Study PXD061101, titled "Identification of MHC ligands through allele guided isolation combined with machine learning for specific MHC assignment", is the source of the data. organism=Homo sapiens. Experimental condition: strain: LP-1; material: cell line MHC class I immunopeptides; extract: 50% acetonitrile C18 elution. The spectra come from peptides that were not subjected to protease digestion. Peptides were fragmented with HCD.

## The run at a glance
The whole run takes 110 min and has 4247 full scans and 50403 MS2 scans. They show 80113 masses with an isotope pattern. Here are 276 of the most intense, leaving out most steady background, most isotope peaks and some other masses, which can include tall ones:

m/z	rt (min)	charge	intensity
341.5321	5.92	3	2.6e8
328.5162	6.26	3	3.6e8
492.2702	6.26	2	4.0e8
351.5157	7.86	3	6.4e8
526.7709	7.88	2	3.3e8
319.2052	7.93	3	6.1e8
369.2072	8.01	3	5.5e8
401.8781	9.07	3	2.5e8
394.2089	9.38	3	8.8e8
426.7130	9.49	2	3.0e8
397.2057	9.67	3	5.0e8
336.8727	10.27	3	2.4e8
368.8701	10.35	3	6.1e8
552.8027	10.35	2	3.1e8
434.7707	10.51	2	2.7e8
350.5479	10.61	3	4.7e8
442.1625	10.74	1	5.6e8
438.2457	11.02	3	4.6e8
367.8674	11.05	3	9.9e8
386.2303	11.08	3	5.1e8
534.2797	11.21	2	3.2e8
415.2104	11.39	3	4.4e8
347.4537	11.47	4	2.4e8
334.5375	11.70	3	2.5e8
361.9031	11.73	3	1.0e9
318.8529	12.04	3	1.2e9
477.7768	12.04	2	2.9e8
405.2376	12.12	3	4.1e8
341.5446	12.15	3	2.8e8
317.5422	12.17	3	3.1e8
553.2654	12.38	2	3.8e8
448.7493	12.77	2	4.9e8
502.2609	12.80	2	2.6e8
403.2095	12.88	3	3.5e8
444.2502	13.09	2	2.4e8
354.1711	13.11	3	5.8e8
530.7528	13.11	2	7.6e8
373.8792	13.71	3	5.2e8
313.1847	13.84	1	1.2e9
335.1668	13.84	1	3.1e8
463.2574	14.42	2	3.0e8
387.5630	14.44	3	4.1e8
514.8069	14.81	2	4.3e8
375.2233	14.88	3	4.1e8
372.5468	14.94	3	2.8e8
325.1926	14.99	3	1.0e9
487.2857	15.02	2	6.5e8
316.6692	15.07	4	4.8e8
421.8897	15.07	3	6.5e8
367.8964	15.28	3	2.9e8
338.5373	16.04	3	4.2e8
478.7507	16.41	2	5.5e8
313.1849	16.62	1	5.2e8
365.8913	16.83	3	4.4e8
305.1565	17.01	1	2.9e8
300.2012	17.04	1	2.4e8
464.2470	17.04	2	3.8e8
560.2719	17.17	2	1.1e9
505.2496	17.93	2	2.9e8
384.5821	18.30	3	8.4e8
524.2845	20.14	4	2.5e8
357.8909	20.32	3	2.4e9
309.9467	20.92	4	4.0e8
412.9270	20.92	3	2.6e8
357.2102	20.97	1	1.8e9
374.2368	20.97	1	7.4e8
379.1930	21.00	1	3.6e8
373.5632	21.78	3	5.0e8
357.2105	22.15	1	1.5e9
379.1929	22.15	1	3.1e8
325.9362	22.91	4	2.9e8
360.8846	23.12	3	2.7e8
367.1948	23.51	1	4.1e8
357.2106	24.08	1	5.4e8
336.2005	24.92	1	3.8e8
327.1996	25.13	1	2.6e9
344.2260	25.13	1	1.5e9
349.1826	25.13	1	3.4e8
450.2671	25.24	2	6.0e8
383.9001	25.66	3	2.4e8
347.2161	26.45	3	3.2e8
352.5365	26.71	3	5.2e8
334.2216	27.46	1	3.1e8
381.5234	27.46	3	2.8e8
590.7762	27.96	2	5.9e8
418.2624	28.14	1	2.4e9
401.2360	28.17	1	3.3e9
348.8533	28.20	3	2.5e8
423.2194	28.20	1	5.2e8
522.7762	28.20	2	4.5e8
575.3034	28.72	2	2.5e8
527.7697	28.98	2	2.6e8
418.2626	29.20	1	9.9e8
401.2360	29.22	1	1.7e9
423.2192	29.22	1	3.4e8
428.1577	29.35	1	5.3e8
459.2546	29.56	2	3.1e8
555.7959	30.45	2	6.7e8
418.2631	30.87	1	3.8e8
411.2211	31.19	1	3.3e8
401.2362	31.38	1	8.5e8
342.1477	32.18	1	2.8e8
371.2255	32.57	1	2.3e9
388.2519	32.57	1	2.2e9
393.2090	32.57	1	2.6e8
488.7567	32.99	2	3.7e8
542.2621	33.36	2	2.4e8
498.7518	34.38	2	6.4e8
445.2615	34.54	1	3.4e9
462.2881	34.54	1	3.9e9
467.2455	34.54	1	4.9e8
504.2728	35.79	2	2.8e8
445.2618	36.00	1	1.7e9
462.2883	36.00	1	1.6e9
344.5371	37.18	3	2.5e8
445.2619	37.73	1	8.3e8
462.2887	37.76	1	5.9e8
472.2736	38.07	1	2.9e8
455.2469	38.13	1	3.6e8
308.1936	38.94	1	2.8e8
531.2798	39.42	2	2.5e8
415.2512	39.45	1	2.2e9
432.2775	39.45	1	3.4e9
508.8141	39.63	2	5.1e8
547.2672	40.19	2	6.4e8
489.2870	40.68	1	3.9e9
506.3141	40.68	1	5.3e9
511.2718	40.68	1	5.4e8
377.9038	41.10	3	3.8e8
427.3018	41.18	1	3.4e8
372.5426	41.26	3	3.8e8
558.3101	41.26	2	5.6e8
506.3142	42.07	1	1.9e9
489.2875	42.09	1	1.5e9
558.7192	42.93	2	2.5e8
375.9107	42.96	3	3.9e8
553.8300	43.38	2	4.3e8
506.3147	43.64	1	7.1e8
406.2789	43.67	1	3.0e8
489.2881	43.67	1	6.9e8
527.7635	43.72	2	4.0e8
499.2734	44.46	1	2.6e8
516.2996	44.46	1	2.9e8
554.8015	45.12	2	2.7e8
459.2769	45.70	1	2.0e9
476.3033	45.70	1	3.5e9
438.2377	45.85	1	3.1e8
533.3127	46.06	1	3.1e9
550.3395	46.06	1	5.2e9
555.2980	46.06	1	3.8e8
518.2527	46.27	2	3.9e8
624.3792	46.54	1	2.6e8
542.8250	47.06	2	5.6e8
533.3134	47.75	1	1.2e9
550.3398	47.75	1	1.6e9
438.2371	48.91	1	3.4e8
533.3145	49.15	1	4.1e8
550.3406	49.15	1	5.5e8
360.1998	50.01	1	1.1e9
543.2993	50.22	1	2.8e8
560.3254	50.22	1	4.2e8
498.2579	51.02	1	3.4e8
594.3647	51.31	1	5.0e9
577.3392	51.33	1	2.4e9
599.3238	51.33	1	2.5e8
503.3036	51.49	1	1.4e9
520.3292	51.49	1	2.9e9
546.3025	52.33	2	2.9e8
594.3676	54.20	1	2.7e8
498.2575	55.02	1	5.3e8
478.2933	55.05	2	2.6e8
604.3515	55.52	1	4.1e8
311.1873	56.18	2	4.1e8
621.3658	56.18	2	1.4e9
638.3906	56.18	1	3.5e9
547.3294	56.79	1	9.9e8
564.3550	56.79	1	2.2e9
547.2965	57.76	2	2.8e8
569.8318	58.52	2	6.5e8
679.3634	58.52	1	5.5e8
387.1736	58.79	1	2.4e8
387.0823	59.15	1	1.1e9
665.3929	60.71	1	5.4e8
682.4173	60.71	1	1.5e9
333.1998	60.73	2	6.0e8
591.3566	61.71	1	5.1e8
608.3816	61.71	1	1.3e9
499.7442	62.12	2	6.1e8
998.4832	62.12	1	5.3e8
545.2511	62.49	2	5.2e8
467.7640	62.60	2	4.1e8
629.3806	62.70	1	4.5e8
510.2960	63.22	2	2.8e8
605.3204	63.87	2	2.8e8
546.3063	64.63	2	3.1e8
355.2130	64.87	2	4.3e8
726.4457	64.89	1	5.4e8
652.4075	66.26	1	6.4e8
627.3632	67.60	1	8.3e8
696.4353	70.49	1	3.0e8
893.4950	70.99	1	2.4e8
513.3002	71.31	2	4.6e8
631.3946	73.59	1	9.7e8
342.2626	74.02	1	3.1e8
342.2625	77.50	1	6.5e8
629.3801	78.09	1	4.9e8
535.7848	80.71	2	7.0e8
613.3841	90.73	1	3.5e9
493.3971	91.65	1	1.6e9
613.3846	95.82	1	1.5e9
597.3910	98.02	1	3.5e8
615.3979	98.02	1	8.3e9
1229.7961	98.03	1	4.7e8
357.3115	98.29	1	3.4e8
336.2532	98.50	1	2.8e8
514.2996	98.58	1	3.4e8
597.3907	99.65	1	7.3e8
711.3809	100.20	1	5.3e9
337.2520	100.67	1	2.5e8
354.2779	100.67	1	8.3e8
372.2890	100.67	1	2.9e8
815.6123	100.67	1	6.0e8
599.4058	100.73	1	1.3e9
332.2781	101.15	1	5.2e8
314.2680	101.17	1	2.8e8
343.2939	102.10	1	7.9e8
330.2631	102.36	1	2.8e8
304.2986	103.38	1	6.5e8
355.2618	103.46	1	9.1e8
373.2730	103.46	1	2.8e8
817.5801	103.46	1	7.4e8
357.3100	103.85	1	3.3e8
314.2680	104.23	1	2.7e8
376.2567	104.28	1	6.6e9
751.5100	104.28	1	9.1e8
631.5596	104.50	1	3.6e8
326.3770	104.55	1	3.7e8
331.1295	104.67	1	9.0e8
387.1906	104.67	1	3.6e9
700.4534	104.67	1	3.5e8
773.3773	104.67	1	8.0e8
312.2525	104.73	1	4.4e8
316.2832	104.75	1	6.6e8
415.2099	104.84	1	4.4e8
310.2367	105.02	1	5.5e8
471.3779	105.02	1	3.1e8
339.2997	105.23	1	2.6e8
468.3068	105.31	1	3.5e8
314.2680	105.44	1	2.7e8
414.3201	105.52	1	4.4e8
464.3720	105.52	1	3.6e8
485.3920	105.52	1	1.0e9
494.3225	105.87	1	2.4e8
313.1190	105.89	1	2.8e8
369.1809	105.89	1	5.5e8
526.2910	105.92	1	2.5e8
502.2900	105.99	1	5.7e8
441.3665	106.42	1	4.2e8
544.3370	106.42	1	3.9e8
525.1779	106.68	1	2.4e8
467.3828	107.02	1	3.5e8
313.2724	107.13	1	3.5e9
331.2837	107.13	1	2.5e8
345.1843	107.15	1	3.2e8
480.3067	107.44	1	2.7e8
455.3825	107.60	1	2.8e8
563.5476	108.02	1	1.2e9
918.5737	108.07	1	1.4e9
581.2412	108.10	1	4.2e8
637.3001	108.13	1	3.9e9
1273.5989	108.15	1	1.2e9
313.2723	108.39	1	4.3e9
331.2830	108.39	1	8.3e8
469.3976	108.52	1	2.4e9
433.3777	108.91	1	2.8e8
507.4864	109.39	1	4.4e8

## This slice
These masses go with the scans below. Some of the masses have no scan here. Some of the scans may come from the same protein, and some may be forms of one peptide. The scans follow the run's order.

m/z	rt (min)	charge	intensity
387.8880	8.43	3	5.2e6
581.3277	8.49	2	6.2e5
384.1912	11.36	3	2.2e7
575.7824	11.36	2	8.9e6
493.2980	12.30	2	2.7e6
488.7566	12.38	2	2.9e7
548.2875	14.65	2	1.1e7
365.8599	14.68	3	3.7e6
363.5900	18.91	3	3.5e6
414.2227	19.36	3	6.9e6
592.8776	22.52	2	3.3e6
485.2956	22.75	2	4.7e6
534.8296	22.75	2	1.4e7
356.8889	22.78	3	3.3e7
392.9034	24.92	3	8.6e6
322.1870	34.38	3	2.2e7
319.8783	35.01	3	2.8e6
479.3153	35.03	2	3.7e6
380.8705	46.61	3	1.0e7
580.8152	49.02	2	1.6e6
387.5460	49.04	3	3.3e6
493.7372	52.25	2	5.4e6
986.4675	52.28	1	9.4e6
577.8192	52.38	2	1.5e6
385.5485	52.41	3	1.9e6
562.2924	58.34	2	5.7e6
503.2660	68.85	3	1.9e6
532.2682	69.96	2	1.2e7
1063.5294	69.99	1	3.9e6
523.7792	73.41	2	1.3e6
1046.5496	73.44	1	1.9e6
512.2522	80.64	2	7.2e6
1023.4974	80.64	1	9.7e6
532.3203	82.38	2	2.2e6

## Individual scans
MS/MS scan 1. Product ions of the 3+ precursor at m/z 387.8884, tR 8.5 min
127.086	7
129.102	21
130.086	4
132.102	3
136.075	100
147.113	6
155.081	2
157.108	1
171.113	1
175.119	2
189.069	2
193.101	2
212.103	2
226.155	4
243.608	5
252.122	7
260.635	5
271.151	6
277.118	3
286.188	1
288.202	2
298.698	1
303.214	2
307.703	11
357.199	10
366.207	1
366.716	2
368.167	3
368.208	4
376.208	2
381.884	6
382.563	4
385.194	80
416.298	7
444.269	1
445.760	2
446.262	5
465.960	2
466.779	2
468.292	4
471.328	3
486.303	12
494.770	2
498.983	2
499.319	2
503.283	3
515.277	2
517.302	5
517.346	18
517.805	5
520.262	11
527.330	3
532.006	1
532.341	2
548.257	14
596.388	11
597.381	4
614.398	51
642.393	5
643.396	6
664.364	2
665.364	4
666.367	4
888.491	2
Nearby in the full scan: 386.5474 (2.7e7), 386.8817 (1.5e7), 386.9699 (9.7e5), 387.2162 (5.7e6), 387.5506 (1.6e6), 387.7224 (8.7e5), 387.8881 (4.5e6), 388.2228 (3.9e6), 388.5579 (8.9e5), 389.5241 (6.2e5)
Candidate: RNNYPTIRK (confident, 99%)
Ion assignments:
147.113,y1
303.214,y2
416.298,y3
517.346,y4
614.398,y5
307.703,y5(2+)
503.283,y8(2+)
271.151,b2
385.194,b3
193.101,b3(2+)
548.257,b4
129.102,y1-H2O
130.086,y1-NH3
286.188,y2-NH3
596.388,y5-H2O
298.698,y5-H2O(2+)
368.167,b3-NH3
357.199,a3
520.262,a4
381.884,prec-H2O(3+)
468.292,int PTIR
136.075,imm(Y)

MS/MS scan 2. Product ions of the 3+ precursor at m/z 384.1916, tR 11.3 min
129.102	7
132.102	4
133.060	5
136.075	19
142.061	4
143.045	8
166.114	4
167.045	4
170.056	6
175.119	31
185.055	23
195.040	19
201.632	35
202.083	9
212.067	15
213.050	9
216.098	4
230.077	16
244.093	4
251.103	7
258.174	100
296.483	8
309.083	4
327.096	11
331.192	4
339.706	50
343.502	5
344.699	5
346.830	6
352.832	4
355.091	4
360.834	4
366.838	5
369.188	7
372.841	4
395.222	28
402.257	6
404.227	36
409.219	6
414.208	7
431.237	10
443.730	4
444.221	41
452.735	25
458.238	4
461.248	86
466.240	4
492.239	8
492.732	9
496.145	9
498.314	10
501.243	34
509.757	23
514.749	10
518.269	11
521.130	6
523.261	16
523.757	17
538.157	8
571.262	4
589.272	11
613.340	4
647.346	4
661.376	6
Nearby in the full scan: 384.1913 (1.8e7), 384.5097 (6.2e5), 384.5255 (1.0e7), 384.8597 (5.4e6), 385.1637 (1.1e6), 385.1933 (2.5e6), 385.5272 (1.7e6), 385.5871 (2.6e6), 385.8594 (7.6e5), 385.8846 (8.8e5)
Candidate: DNNEYIARR (confident, 99%)
Ion assignments:
175.119,y1
166.114,y2(2+)
402.257,y3
201.632,y3(2+)
258.174,y4(2+)
339.706,y5(2+)
404.227,y6(2+)
461.248,y7(2+)
518.269,y8(2+)
230.077,b2
498.314,y4-NH3
661.376,y5-NH3
331.192,y5-NH3(2+)
395.222,y6-H2O(2+)
452.735,y7-NH3(2+)
509.757,y8-NH3(2+)
212.067,b2-H2O
213.050,b2-NH3
327.096,b3-NH3
202.083,a2
216.098,int NE-CO
244.093,int NE
136.075,imm(Y)

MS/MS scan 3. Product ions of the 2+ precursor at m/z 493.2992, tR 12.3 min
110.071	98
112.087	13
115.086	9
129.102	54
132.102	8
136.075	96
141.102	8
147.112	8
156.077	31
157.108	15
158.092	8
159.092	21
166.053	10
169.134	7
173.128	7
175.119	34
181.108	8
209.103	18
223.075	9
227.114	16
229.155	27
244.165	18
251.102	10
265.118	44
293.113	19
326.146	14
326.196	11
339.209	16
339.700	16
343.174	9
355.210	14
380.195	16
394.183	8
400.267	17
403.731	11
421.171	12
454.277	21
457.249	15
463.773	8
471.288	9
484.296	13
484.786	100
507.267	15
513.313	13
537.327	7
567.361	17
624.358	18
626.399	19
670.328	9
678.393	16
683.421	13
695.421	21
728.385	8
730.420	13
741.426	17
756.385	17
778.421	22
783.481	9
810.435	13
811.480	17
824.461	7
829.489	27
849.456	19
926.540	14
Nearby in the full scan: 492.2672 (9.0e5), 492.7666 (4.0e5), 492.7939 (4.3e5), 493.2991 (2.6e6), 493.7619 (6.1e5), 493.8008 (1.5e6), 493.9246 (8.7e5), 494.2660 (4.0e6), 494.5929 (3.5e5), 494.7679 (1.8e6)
Candidate: RVGTVLGQR (confident, 99%)
Ion assignments:
175.119,y1
730.420,y7
829.489,y8
513.313,b5
626.399,b6
683.421,b7
811.480,b8
157.108,y1-H2O
158.092,y1-NH3
343.174,y3-NH3
783.481,a8
484.296,prec-H2O(2+)
484.786,prec-NH3(2+)
112.087,imm(R-NH3)
Likely interfering peptide: YEQIVKAH [z=2] - y1 156.077, y2 227.114, b2 293.113, y3 355.210, b3 421.171, y4 454.277, y5 567.361, y6 695.421, y7 824.461

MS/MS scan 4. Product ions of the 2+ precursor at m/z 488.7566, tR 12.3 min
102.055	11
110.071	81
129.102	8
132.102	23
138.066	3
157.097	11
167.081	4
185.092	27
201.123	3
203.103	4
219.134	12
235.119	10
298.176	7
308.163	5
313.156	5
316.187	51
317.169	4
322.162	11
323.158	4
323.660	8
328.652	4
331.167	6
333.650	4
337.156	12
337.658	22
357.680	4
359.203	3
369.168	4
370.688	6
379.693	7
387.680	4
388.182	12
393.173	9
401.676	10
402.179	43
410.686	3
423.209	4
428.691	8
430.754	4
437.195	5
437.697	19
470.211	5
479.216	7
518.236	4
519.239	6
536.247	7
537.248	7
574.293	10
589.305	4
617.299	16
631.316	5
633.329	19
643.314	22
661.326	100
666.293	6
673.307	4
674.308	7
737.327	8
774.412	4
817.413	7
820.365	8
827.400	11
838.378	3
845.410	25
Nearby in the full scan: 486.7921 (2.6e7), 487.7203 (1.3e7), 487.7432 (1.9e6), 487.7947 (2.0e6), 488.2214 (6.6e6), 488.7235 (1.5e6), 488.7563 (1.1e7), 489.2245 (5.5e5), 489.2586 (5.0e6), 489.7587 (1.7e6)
Candidate: TTRNTSPSL (confident, 99%)
Ion assignments:
132.102,y1
219.134,y2
316.187,y3
774.412,y7
203.103,b2
359.203,b3
574.293,b5
661.326,b6
331.167,b6(2+)
379.693,b7(2+)
845.410,b8
423.209,b8(2+)
201.123,y2-H2O
298.176,y3-H2O
185.092,b2-H2O
643.314,b6-H2O
322.162,b6-H2O(2+)
370.688,b7-H2O(2+)
827.400,b8-H2O
633.329,a6
817.413,a8

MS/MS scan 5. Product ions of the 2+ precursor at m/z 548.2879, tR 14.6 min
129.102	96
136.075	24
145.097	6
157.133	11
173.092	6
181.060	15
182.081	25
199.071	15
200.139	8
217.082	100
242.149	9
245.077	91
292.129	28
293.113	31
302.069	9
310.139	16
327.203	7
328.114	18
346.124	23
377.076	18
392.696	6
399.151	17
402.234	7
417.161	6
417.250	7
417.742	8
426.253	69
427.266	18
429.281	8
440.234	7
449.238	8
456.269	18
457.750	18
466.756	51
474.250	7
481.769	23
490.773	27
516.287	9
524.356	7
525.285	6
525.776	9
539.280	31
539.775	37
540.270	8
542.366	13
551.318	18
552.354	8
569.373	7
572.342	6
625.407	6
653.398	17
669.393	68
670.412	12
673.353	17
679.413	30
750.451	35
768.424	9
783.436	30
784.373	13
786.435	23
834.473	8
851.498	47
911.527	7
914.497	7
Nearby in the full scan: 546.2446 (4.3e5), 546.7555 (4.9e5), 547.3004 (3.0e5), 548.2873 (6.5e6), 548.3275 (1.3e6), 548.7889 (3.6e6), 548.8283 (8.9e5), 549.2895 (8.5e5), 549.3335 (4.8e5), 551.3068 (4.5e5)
Candidate: DETAKKIQY (confident, 99%)
Ion assignments:
182.081,y1
310.139,y2
551.318,y4
679.413,y5
750.451,y6
851.498,y7
426.253,y7(2+)
490.773,y8(2+)
245.077,b2
346.124,b3
417.161,b4
673.353,b6
786.435,b7
914.497,b8
457.750,b8(2+)
292.129,y2-H2O
293.113,y2-NH3
834.473,y7-NH3
417.250,y7-H2O(2+)
417.742,y7-NH3(2+)
481.769,y8-H2O(2+)
328.114,b3-H2O
399.151,b4-H2O
768.424,b7-H2O
449.238,b8-NH3(2+)
217.082,a2
539.280,prec-H2O(2+)
539.775,prec-NH3(2+)
145.097,int TA-CO
173.092,int TA
200.139,int AK
242.149,int IQ
429.281,int TAKK
136.075,imm(Y)

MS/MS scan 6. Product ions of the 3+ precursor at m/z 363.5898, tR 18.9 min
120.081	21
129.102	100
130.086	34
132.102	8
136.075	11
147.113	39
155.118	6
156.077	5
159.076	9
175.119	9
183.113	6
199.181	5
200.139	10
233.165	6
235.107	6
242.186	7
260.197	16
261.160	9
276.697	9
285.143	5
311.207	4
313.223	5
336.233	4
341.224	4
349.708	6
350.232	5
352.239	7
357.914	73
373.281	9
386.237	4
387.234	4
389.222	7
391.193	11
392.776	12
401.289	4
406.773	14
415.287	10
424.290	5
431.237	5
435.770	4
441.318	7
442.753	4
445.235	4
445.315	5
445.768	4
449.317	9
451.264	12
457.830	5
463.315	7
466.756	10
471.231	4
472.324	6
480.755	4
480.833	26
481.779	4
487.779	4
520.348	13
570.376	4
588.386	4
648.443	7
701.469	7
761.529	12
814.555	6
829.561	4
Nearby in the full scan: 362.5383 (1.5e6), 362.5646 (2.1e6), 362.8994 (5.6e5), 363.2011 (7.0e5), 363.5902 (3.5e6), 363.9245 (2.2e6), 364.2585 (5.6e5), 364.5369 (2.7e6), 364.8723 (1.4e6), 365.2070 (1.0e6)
Candidate: KAKIKFIIK (confident, 99%)
Ion assignments:
147.113,y1
260.197,y2
373.281,y3
520.348,y4
648.443,y5
761.529,y6
445.315,y7(2+)
480.833,y8(2+)
200.139,b2
441.318,b4
829.561,b7
415.287,b7(2+)
129.102,y1-H2O
130.086,y1-NH3
242.186,y2-H2O
472.324,y8-NH3(2+)
183.113,b2-NH3
311.207,b3-NH3
424.290,b4-NH3
276.697,b5-NH3(2+)
350.232,b6-NH3(2+)
406.773,b7-NH3(2+)
463.315,b8-NH3(2+)
357.914,prec-NH3(3+)
233.165,int FI-CO
261.160,int FI
313.223,int AKI
120.081,imm(F)

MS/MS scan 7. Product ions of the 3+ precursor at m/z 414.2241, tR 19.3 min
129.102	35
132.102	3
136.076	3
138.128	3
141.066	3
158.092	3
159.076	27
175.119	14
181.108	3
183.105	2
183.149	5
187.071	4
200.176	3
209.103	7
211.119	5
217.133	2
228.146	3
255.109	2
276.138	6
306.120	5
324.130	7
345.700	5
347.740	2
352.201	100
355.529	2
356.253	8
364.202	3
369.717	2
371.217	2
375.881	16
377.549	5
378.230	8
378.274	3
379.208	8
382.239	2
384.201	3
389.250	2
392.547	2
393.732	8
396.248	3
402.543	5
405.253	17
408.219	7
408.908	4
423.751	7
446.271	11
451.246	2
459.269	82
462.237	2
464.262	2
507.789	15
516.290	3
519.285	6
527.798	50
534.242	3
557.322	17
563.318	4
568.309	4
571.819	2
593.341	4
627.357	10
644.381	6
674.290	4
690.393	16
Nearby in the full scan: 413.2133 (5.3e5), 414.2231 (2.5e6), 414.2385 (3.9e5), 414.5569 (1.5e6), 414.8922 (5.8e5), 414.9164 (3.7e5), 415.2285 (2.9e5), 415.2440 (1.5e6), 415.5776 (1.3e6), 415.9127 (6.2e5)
Candidate: DAHARPFGTIR (confident, 99%)
Ion assignments:
175.119,y1
389.250,y3
446.271,y4
593.341,y5
690.393,y6
345.700,y6(2+)
423.751,y7(2+)
459.269,y8(2+)
527.798,y9(2+)
352.201,y9(3+)
563.318,y10(2+)
375.881,y10(3+)
187.071,b2
324.130,b3
276.138,b5(2+)
158.092,y1-NH3
519.285,y9-NH3(2+)
306.120,b3-H2O
534.242,b5-NH3
159.076,a2
408.219,prec-H2O(3+)
181.108,int AH-CO
209.103,int AH
228.146,int AR

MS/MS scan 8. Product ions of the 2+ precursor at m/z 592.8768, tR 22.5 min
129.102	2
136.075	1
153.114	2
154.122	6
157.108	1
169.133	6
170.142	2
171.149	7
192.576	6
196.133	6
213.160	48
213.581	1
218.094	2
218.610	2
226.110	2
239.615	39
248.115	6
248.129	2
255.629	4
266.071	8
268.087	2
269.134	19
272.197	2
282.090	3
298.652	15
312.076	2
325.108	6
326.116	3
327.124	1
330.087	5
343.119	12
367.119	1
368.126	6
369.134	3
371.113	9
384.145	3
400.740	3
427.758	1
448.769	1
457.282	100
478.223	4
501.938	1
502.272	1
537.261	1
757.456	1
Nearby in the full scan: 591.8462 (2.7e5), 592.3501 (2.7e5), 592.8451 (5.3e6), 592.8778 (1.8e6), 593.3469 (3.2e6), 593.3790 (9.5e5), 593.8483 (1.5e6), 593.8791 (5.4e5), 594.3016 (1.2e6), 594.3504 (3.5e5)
Candidate: unassigned

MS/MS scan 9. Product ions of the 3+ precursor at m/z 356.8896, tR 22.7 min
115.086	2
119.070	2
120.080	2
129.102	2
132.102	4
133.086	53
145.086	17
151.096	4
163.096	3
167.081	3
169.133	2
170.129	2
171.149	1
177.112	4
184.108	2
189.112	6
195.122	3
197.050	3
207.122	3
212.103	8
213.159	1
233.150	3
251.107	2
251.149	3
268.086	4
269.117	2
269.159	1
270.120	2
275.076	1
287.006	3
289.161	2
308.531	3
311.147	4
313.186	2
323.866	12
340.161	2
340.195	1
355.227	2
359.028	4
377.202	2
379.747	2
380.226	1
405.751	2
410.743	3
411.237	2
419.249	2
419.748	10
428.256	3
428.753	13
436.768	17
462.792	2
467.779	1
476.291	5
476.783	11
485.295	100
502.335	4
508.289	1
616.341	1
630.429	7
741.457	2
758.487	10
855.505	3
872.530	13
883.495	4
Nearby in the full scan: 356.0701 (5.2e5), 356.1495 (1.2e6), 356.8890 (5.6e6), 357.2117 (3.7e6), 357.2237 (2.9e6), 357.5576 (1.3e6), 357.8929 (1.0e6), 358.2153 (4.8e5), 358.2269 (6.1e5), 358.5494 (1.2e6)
Candidate: VPNQKRLTL (confident, 99%)
Ion assignments:
132.102,y1
233.150,y2
502.335,y4
630.429,y5
758.487,y6
379.747,y6(2+)
872.530,y7
436.768,y7(2+)
485.295,y8(2+)
323.866,y8(3+)
741.457,y6-NH3
855.505,y7-NH3
428.256,y7-NH3(2+)
476.291,y8-H2O(2+)
476.783,y8-NH3(2+)
169.133,a2
184.108,int PN-CO
212.103,int PN
340.161,int PNQ

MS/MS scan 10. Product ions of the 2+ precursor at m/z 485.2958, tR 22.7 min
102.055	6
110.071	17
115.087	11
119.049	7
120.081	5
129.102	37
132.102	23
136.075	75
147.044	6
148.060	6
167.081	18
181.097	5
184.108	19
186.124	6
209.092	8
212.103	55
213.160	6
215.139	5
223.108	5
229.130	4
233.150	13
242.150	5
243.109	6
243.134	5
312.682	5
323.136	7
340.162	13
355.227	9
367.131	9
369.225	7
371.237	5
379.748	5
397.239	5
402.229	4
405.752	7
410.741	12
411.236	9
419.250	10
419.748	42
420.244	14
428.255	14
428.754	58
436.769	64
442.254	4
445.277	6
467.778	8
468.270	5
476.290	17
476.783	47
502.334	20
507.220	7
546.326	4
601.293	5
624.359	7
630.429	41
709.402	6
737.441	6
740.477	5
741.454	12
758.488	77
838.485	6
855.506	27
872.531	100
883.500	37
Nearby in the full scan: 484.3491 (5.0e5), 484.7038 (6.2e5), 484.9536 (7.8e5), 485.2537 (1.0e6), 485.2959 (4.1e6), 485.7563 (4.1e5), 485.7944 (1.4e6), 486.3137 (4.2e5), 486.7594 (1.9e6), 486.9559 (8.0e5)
Compared with scan 9, this peptide measures about 99.07 Da lighter. The peaks in common include scan 9's y1, y2, y4, y5, y6, y6(2+), y7 and y7(2+).
Candidate: PNQKRLTL (confident, 99%)
Ion assignments:
132.102,y1
233.150,y2
502.334,y4
630.429,y5
758.488,y6
379.748,y6(2+)
872.531,y7
436.769,y7(2+)
212.103,b2
340.162,b3
624.359,b5
312.682,b5(2+)
737.441,b6
369.225,b6(2+)
838.485,b7
419.748,b7(2+)
215.139,y2-H2O
740.477,y6-H2O
741.454,y6-NH3
371.237,y6-NH3(2+)
855.506,y7-NH3
428.255,y7-NH3(2+)
323.136,b3-NH3
410.741,b7-H2O(2+)
411.236,b7-NH3(2+)
184.108,a2
476.290,prec-H2O(2+)
476.783,prec-NH3(2+)
243.109,int NQ

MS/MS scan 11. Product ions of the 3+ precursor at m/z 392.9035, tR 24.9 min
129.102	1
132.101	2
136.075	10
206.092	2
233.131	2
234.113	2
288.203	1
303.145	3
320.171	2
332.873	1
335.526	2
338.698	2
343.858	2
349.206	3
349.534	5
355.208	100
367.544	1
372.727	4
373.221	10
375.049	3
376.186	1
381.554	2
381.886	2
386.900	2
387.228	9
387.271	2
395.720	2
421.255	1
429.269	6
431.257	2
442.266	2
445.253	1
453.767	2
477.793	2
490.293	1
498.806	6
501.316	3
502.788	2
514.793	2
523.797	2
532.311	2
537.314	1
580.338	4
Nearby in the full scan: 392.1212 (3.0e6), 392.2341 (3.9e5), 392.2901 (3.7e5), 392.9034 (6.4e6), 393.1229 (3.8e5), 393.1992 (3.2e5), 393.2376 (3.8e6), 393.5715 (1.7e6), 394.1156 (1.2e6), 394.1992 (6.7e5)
Candidate: YRISRNVRL (confident, 99%)
Ion assignments:
132.101,y1
288.203,y2
387.271,y3
501.316,y4
372.727,y6(2+)
429.269,y7(2+)
320.171,b2
338.698,b5(2+)
395.720,b6(2+)
445.253,b7(2+)
498.806,y8-NH3(2+)
303.145,b2-NH3
514.793,b8-NH3(2+)
386.900,prec-H2O(3+)
387.228,prec-NH3(3+)
136.075,imm(Y)

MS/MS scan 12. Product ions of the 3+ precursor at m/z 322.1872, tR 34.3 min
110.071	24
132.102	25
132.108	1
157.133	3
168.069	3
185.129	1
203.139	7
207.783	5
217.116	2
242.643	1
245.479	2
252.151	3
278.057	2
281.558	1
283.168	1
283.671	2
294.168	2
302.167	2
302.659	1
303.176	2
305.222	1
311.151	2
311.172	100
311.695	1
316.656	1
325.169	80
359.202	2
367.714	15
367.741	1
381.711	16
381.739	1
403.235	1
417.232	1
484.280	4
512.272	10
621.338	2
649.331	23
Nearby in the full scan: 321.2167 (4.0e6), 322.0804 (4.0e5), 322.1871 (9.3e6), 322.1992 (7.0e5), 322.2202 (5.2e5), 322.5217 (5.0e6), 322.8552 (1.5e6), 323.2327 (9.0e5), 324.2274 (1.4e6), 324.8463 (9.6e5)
Candidate: HRAFHLAL (confident, 99%)
Ion assignments:
132.102,y1
203.139,y2
294.168,b2
512.272,b4
649.331,b5
325.169,b5(2+)
381.711,b6(2+)
417.232,b7(2+)
185.129,y2-H2O
316.656,b5-NH3(2+)
484.280,a4
621.338,a5
110.071,imm(H)

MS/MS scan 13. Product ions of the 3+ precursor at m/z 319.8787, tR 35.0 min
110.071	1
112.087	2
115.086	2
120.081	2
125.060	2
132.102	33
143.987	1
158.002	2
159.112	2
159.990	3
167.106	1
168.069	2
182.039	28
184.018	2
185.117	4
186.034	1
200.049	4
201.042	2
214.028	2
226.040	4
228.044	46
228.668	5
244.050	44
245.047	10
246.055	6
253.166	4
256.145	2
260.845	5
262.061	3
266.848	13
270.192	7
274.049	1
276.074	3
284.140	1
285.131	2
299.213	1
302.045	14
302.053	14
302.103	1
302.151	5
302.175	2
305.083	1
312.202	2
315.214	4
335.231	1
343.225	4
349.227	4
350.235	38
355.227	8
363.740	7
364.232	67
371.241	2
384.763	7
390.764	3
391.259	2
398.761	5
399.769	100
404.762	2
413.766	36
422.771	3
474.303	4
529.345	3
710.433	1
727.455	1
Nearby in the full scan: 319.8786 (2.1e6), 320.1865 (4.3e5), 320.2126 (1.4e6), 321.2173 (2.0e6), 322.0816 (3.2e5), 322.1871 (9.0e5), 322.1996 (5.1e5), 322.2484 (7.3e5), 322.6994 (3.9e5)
Candidate: LRTIRSVL (probable, 95%)
Ion assignments:
132.102,y1
474.303,y4
422.771,y7(2+)
270.192,b2
371.241,b3
727.455,b6
364.232,b6(2+)
413.766,b7(2+)
253.166,b2-NH3
312.202,b5-NH3(2+)
710.433,b6-NH3
355.227,b6-H2O(2+)
404.762,b7-H2O(2+)
112.087,imm(R-NH3)

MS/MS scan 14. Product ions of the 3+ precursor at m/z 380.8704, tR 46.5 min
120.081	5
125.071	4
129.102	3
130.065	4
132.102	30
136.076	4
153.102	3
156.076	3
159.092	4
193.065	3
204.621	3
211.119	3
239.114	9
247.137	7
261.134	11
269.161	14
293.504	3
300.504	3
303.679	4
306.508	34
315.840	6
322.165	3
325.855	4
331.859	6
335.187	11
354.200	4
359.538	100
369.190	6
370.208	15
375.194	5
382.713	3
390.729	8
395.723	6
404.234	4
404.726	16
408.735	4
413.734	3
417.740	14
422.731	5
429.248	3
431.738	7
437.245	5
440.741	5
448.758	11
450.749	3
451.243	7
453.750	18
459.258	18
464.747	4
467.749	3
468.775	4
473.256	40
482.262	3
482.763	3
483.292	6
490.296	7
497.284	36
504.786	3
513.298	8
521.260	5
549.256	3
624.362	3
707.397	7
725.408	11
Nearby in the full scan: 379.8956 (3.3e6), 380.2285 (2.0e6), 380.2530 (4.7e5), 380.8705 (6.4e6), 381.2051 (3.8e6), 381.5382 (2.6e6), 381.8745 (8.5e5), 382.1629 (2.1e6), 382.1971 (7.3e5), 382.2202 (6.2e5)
Candidate: M[+15.9949]PARWLTHL (confident, 99%)
Ion assignments:
132.102,y1
269.161,y2
370.208,y3
483.292,y4
335.187,y5(2+)
448.758,y7(2+)
497.284,y8(2+)
331.859,y8(3+)
404.234,y6-H2O(2+)
404.726,y6-NH3(2+)
707.397,b6-CH4SO
359.538,prec-CH4SO(3+)
375.194,prec-NH3(3+)
624.362,int PARWL
725.408,int PARWLT
159.092,imm(W)

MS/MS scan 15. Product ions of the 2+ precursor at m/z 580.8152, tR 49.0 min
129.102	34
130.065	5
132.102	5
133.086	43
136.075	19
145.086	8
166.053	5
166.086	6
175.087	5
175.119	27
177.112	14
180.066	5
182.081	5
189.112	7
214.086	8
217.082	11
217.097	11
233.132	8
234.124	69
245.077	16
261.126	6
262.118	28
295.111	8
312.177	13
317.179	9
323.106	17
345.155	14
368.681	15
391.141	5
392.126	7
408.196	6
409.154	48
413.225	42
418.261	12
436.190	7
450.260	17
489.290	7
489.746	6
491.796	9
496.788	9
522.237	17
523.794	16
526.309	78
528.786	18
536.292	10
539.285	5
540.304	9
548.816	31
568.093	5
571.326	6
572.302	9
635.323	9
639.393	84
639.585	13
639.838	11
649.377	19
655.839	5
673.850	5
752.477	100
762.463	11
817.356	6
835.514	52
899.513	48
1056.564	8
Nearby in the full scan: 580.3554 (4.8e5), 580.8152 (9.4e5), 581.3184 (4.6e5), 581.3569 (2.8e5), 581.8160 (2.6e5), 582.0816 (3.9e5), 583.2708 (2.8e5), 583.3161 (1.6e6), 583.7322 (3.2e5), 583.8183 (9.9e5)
Candidate: NFM[+15.9949]LIITHR (confident, 99%)
Ion assignments:
175.119,y1
312.177,y2
413.225,y3
526.309,y4
639.393,y5
752.477,y6
899.513,y7
450.260,y7(2+)
523.794,y8(2+)
262.118,b2
409.154,b3
522.237,b4
635.323,b5
835.514,y7-CH4SO
418.261,y7-CH4SO(2+)
491.796,y8-CH4SO(2+)
345.155,b3-CH4SO
391.141,b3-H2O
392.126,b3-NH3
571.326,b5-CH4SO
234.124,a2
548.816,prec-CH4SO(2+)
572.302,prec-NH3(2+)
233.132,int M[+15.9949]L-CO
261.126,int M[+15.9949]L
295.111,int FM[+15.9949]
408.196,int FM[+15.9949]L

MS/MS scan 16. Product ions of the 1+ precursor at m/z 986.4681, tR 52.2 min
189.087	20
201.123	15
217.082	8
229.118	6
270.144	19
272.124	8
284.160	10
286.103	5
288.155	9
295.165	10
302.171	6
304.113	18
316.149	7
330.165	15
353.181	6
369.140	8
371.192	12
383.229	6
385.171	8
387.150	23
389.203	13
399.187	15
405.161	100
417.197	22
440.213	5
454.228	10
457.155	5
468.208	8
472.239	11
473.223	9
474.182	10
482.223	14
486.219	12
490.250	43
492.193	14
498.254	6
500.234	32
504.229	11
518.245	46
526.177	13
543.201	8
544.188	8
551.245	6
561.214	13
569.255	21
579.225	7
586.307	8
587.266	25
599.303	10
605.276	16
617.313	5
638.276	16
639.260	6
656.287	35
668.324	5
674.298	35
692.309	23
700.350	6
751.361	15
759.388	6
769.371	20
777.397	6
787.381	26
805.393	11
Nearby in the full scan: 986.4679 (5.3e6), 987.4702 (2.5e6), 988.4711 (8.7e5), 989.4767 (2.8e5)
Candidate: TSTDISSLY (confident, 99%)
Ion assignments:
295.165,y2
189.087,b2
405.161,b4
518.245,b5
605.276,b6
692.309,b7
805.393,b8
387.150,b4-H2O
500.234,b5-H2O
587.266,b6-H2O
674.298,b7-H2O
787.381,b8-H2O
490.250,a5
777.397,a8
270.144,int ISS-H2O
286.103,int STD-H2O
288.155,int ISS
304.113,int STD
316.149,int DIS
330.165,int TDI
417.197,int STDI

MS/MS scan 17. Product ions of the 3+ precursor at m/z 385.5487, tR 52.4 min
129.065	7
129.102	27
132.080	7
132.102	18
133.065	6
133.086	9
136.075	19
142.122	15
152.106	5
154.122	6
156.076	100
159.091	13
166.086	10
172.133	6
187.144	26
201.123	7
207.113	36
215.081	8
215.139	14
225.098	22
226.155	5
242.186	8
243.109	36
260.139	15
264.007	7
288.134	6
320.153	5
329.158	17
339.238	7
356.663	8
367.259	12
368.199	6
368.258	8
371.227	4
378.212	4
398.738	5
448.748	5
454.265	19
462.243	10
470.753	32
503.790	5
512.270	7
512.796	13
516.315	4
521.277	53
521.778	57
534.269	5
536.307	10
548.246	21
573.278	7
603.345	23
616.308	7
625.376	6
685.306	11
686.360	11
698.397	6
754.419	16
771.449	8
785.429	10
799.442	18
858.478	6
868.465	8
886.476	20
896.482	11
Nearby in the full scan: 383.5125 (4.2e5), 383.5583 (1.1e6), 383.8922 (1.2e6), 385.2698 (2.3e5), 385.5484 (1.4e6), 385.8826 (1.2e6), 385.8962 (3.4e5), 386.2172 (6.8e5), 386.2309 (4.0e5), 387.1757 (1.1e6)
Candidate: ITWERIISH (confident, 99%)
Ion assignments:
156.076,y1
243.109,y2
625.376,y5
754.419,y6
470.753,y7(2+)
521.277,y8(2+)
215.139,b2
686.360,b5
799.442,b6
225.098,y2-H2O
462.243,y7-NH3(2+)
512.270,y8-H2O(2+)
187.144,a2
771.449,a6
573.278,int TWER
159.091,imm(W)
521.778,y8(2+) isotope

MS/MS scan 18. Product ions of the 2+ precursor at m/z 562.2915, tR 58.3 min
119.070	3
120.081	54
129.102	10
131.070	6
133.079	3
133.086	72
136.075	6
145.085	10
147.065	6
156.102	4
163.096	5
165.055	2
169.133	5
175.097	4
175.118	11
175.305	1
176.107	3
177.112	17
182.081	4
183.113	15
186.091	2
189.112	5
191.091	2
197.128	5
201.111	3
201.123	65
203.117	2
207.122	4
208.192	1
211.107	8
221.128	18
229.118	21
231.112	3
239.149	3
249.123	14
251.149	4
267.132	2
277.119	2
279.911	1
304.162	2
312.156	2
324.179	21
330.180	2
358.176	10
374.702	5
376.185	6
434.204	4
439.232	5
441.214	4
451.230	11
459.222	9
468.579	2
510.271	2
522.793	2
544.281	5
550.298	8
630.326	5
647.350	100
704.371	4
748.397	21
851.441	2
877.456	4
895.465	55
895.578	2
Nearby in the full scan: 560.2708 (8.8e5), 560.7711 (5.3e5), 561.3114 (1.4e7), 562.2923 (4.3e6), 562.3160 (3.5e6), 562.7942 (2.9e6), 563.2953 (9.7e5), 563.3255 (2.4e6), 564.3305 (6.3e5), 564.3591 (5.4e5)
Candidate: EVFTPVFER (confident, 99%)
Ion assignments:
175.118,y1
304.162,y2
451.230,y3
550.298,y4
647.350,y5
324.179,y5(2+)
748.397,y6
374.702,y6(2+)
895.465,y7
229.118,b2
376.185,b3
434.204,y3-NH3
630.326,y5-NH3
877.456,y7-H2O
439.232,y7-H2O(2+)
211.107,b2-H2O
358.176,b3-H2O
459.222,b4-H2O
201.123,a2
169.133,int PV-CO
197.128,int PV
221.128,int FT-CO
231.112,int FT-H2O
249.123,int FT
277.119,int FE
120.081,imm(F)

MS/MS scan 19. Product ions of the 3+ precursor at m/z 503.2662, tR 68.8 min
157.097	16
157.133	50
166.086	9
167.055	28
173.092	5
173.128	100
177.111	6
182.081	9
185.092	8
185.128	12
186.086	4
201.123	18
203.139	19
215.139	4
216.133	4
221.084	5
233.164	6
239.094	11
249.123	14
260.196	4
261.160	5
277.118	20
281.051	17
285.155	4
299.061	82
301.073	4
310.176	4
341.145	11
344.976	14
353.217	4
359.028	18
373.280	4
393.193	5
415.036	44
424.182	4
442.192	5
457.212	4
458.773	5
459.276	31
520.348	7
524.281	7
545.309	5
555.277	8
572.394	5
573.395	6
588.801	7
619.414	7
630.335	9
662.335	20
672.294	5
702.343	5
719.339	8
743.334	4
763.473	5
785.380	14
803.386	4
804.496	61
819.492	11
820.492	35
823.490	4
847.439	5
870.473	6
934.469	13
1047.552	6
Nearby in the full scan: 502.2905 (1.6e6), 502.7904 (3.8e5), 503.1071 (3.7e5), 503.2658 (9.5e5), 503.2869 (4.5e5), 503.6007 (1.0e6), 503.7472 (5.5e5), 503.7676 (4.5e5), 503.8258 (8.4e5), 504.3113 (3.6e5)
Candidate: ALFEISKYVM[+15.9949]YK (confident, 99%)
Ion assignments:
310.176,y2
457.212,y3
719.339,y5
847.439,y6
934.469,y7
1047.552,y8
524.281,y8(2+)
588.801,y9(2+)
662.335,y10(2+)
185.128,b2
870.473,y7-CH4SO
630.335,y10-CH4SO(2+)
157.133,a2

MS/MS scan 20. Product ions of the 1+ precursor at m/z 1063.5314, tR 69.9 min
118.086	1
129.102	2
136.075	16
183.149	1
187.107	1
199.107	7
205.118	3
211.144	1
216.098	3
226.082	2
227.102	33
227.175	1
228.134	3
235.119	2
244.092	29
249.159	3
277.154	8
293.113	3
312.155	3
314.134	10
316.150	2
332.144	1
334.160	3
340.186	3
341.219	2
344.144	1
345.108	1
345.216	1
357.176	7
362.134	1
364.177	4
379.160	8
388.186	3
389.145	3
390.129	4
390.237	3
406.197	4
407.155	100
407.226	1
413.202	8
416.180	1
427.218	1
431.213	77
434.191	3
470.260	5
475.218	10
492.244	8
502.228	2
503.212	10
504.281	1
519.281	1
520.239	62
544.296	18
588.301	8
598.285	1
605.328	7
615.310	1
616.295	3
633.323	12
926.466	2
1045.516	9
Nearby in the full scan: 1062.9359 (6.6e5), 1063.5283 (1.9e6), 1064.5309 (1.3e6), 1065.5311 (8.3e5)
Candidate: NEYLLPESV (confident, 99%)
Ion assignments:
118.086,y1
205.118,y2
334.160,y3
431.213,y4
544.296,y5
244.092,b2
407.155,b3
520.239,b4
633.323,b5
187.107,y2-H2O
316.150,y3-H2O
413.202,y4-H2O
502.228,b4-H2O
503.212,b4-NH3
615.310,b5-H2O
616.295,b5-NH3
216.098,a2
379.160,a3
492.244,a4
605.328,a5
1045.516,prec-H2O
183.149,int LP-CO
199.107,int PE-CO
211.144,int LP
227.102,int PE
227.175,int LL
249.159,int YL-CO
277.154,int YL
293.113,int EY
314.134,int PES
340.186,int LPE
388.186,int EYL-H2O
390.237,int YLL
406.197,int EYL
427.218,int LPES
519.281,int EYLL
136.075,imm(Y)

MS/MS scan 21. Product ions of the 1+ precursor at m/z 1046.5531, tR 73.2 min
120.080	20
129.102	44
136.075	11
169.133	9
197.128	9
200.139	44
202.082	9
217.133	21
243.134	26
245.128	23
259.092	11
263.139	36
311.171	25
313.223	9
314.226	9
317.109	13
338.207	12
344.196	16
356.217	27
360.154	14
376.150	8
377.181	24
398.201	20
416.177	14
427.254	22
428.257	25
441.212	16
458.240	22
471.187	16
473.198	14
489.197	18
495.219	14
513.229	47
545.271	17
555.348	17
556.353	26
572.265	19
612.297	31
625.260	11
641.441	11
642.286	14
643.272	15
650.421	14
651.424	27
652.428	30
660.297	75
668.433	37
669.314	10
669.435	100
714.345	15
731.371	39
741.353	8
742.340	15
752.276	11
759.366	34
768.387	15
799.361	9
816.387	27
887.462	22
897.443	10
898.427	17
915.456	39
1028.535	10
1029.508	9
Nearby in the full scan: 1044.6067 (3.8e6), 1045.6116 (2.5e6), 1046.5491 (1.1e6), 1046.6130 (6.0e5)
Candidate: FPVNSDVGVL (confident, 99%)
Ion assignments:
245.128,b2
344.196,b3
458.240,b4
545.271,b5
660.297,b6
759.366,b7
816.387,b8
915.456,b9
642.286,b6-H2O
643.272,b6-NH3
741.353,b7-H2O
742.340,b7-NH3
799.361,b8-NH3
897.443,b9-H2O
898.427,b9-NH3
217.133,a2
731.371,a7
887.462,a9
1028.535,prec-H2O
311.171,int PVN
317.109,int NSD
398.201,int PVNS
416.177,int VNSD
513.229,int PVNSD
612.297,int PVNSDV
120.080,imm(F)

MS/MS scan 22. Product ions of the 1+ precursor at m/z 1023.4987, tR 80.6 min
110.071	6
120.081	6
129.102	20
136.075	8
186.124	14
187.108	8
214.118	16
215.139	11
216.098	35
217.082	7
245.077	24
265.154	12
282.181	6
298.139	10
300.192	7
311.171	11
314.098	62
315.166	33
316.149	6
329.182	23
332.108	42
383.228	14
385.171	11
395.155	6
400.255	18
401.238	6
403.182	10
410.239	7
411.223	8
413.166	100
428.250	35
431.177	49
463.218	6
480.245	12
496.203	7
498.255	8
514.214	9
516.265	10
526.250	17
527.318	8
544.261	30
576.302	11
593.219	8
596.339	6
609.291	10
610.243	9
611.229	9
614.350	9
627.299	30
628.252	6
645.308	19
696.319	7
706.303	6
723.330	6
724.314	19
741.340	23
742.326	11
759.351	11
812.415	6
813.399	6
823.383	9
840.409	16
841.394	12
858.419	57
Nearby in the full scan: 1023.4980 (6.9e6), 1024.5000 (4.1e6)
Candidate: DESVLTNVF (confident, 99%)
Ion assignments:
265.154,y2
480.245,y4
245.077,b2
332.108,b3
431.177,b4
544.261,b5
645.308,b6
759.351,b7
858.419,b8
463.218,y4-NH3
576.302,y5-NH3
413.166,b4-H2O
526.250,b5-H2O
627.299,b6-H2O
741.340,b7-H2O
742.326,b7-NH3
840.409,b8-H2O
841.394,b8-NH3
217.082,a2
403.182,a4
516.265,a5
186.124,int NV-CO
187.108,int SV
214.118,int NV
215.139,int LT
216.098,int TN
282.181,int SVL-H2O
298.139,int ESV-H2O
300.192,int SVL
311.171,int LTN-H2O
315.166,int TNV
316.149,int ESV
329.182,int LTN
401.238,int SVLT
428.250,int VLTN
120.081,imm(F)

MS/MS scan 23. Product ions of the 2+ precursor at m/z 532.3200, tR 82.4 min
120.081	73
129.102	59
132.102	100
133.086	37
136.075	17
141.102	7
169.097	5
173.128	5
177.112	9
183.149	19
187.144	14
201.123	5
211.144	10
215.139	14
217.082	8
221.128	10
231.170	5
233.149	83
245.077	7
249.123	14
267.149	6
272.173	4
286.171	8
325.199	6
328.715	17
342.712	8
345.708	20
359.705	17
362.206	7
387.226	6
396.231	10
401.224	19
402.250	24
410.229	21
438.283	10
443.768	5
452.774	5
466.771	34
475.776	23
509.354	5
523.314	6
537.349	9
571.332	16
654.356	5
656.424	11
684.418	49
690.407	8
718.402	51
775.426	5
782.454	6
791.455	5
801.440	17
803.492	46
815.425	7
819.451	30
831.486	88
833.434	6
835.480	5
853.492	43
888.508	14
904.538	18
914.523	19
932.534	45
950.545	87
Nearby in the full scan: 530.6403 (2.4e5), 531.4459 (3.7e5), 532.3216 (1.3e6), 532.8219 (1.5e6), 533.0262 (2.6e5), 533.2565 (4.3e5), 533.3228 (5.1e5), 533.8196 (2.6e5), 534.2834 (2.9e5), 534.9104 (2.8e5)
Candidate: LPARVFFTL (confident, 99%)
Ion assignments:
132.102,y1
233.149,y2
782.454,y6
853.492,y7
950.545,y8
475.776,y8(2+)
211.144,b2
438.283,b4
537.349,b5
684.418,b6
342.712,b6(2+)
831.486,b7
932.534,b8
466.771,b8(2+)
215.139,y2-H2O
362.206,y3-H2O
835.480,y7-H2O
914.523,b8-H2O
183.149,a2
509.354,a5
656.424,a6
803.492,a7
904.538,a8
523.314,prec-H2O(2+)
141.102,int PA-CO
169.097,int PA
221.128,int FT-CO
249.123,int FT
325.199,int PAR
571.332,int PARVF
718.402,int PARVFF
120.081,imm(F)

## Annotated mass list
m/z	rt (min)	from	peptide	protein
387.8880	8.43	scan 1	RNNYPTIRK	VPS33A
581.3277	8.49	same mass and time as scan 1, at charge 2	RNNYPTIRK	VPS33A
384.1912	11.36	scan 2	DNNEYIARR	RNF145
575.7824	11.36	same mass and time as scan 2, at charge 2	DNNEYIARR	RNF145
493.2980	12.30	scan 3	RVGTVLGQR	RPUSD3
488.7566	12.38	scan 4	TTRNTSPSL	TREX1
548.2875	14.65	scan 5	DETAKKIQY	TRMT1L
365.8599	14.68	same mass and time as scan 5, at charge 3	DETAKKIQY	TRMT1L
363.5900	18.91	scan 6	KAKIKFIIK	GTF2I
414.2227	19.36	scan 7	DAHARPFGTIR	TREX1
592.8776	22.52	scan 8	not assigned	-
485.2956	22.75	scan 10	PNQKRLTL	ACSL4
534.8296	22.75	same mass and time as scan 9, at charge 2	VPNQKRLTL	ACSL4
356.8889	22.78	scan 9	VPNQKRLTL	ACSL4
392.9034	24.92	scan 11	YRISRNVRL	SZT2
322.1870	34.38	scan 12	HRAFHLAL	ALG3
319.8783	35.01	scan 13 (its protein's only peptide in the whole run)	LRTIRSVL	GALNT14 (rests on one peptide)
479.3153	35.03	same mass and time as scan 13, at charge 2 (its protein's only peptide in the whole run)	LRTIRSVL	GALNT14 (rests on one peptide)
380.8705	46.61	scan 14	M[+15.9949]PARWLTHL	ALG3
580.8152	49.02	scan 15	NFM[+15.9949]LIITHR	FAF1
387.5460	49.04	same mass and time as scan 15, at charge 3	NFM[+15.9949]LIITHR	FAF1
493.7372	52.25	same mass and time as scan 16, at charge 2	TSTDISSLY	TRMT1L
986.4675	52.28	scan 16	TSTDISSLY	TRMT1L
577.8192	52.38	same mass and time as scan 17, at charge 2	ITWERIISH	PTDSS1
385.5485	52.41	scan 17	ITWERIISH	PTDSS1
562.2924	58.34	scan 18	EVFTPVFER	DNAJC2
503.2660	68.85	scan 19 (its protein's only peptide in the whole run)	ALFEISKYVM[+15.9949]YK	CAV2 (rests on one peptide)
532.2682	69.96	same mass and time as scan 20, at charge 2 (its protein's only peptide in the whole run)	NEYLLPESV	STYXL1 (rests on one peptide)
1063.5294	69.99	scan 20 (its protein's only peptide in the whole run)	NEYLLPESV	STYXL1 (rests on one peptide)
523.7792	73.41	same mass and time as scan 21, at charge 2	FPVNSDVGVL	ARCN1
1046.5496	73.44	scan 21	FPVNSDVGVL	ARCN1
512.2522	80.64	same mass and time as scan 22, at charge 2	DESVLTNVF	FAF1
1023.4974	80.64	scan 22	DESVLTNVF	FAF1
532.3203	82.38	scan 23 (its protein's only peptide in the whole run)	LPARVFFTL	DECR1 (rests on one peptide)

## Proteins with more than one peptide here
- Scans 4 and 7: 2 peptides of Three-prime repair exonuclease 1 (TREX1, Q9NSU2). These scans cover residues 220-230 and 256-264 of its 314 residues.
- Scans 5 and 16: 2 peptides of tRNA (guanine(27)-N(2))-dimethyltransferase (TRMT1L, Q7Z2T5). These scans cover residues 398-406 and 476-484 of its 733 residues.
- Scans 9 and 10: 2 peptides of Long-chain-fatty-acid--CoA ligase 4 (ACSL4, O60488). These scans cover residues 617-625 of its 711 residues.
- Scans 12 and 14: 2 peptides of Dol-P-Man:Man(5)GlcNAc(2)-PP-Dol alpha-1,3-mannosyltransferase (ALG3, Q92685). These scans cover residues 286-293 and 375-383 of its 438 residues.
- Scans 15 and 22: 2 peptides of FAS-associated factor 1 (FAF1, Q9UNN5). These scans cover residues 193-201 and 382-390 of its 650 residues.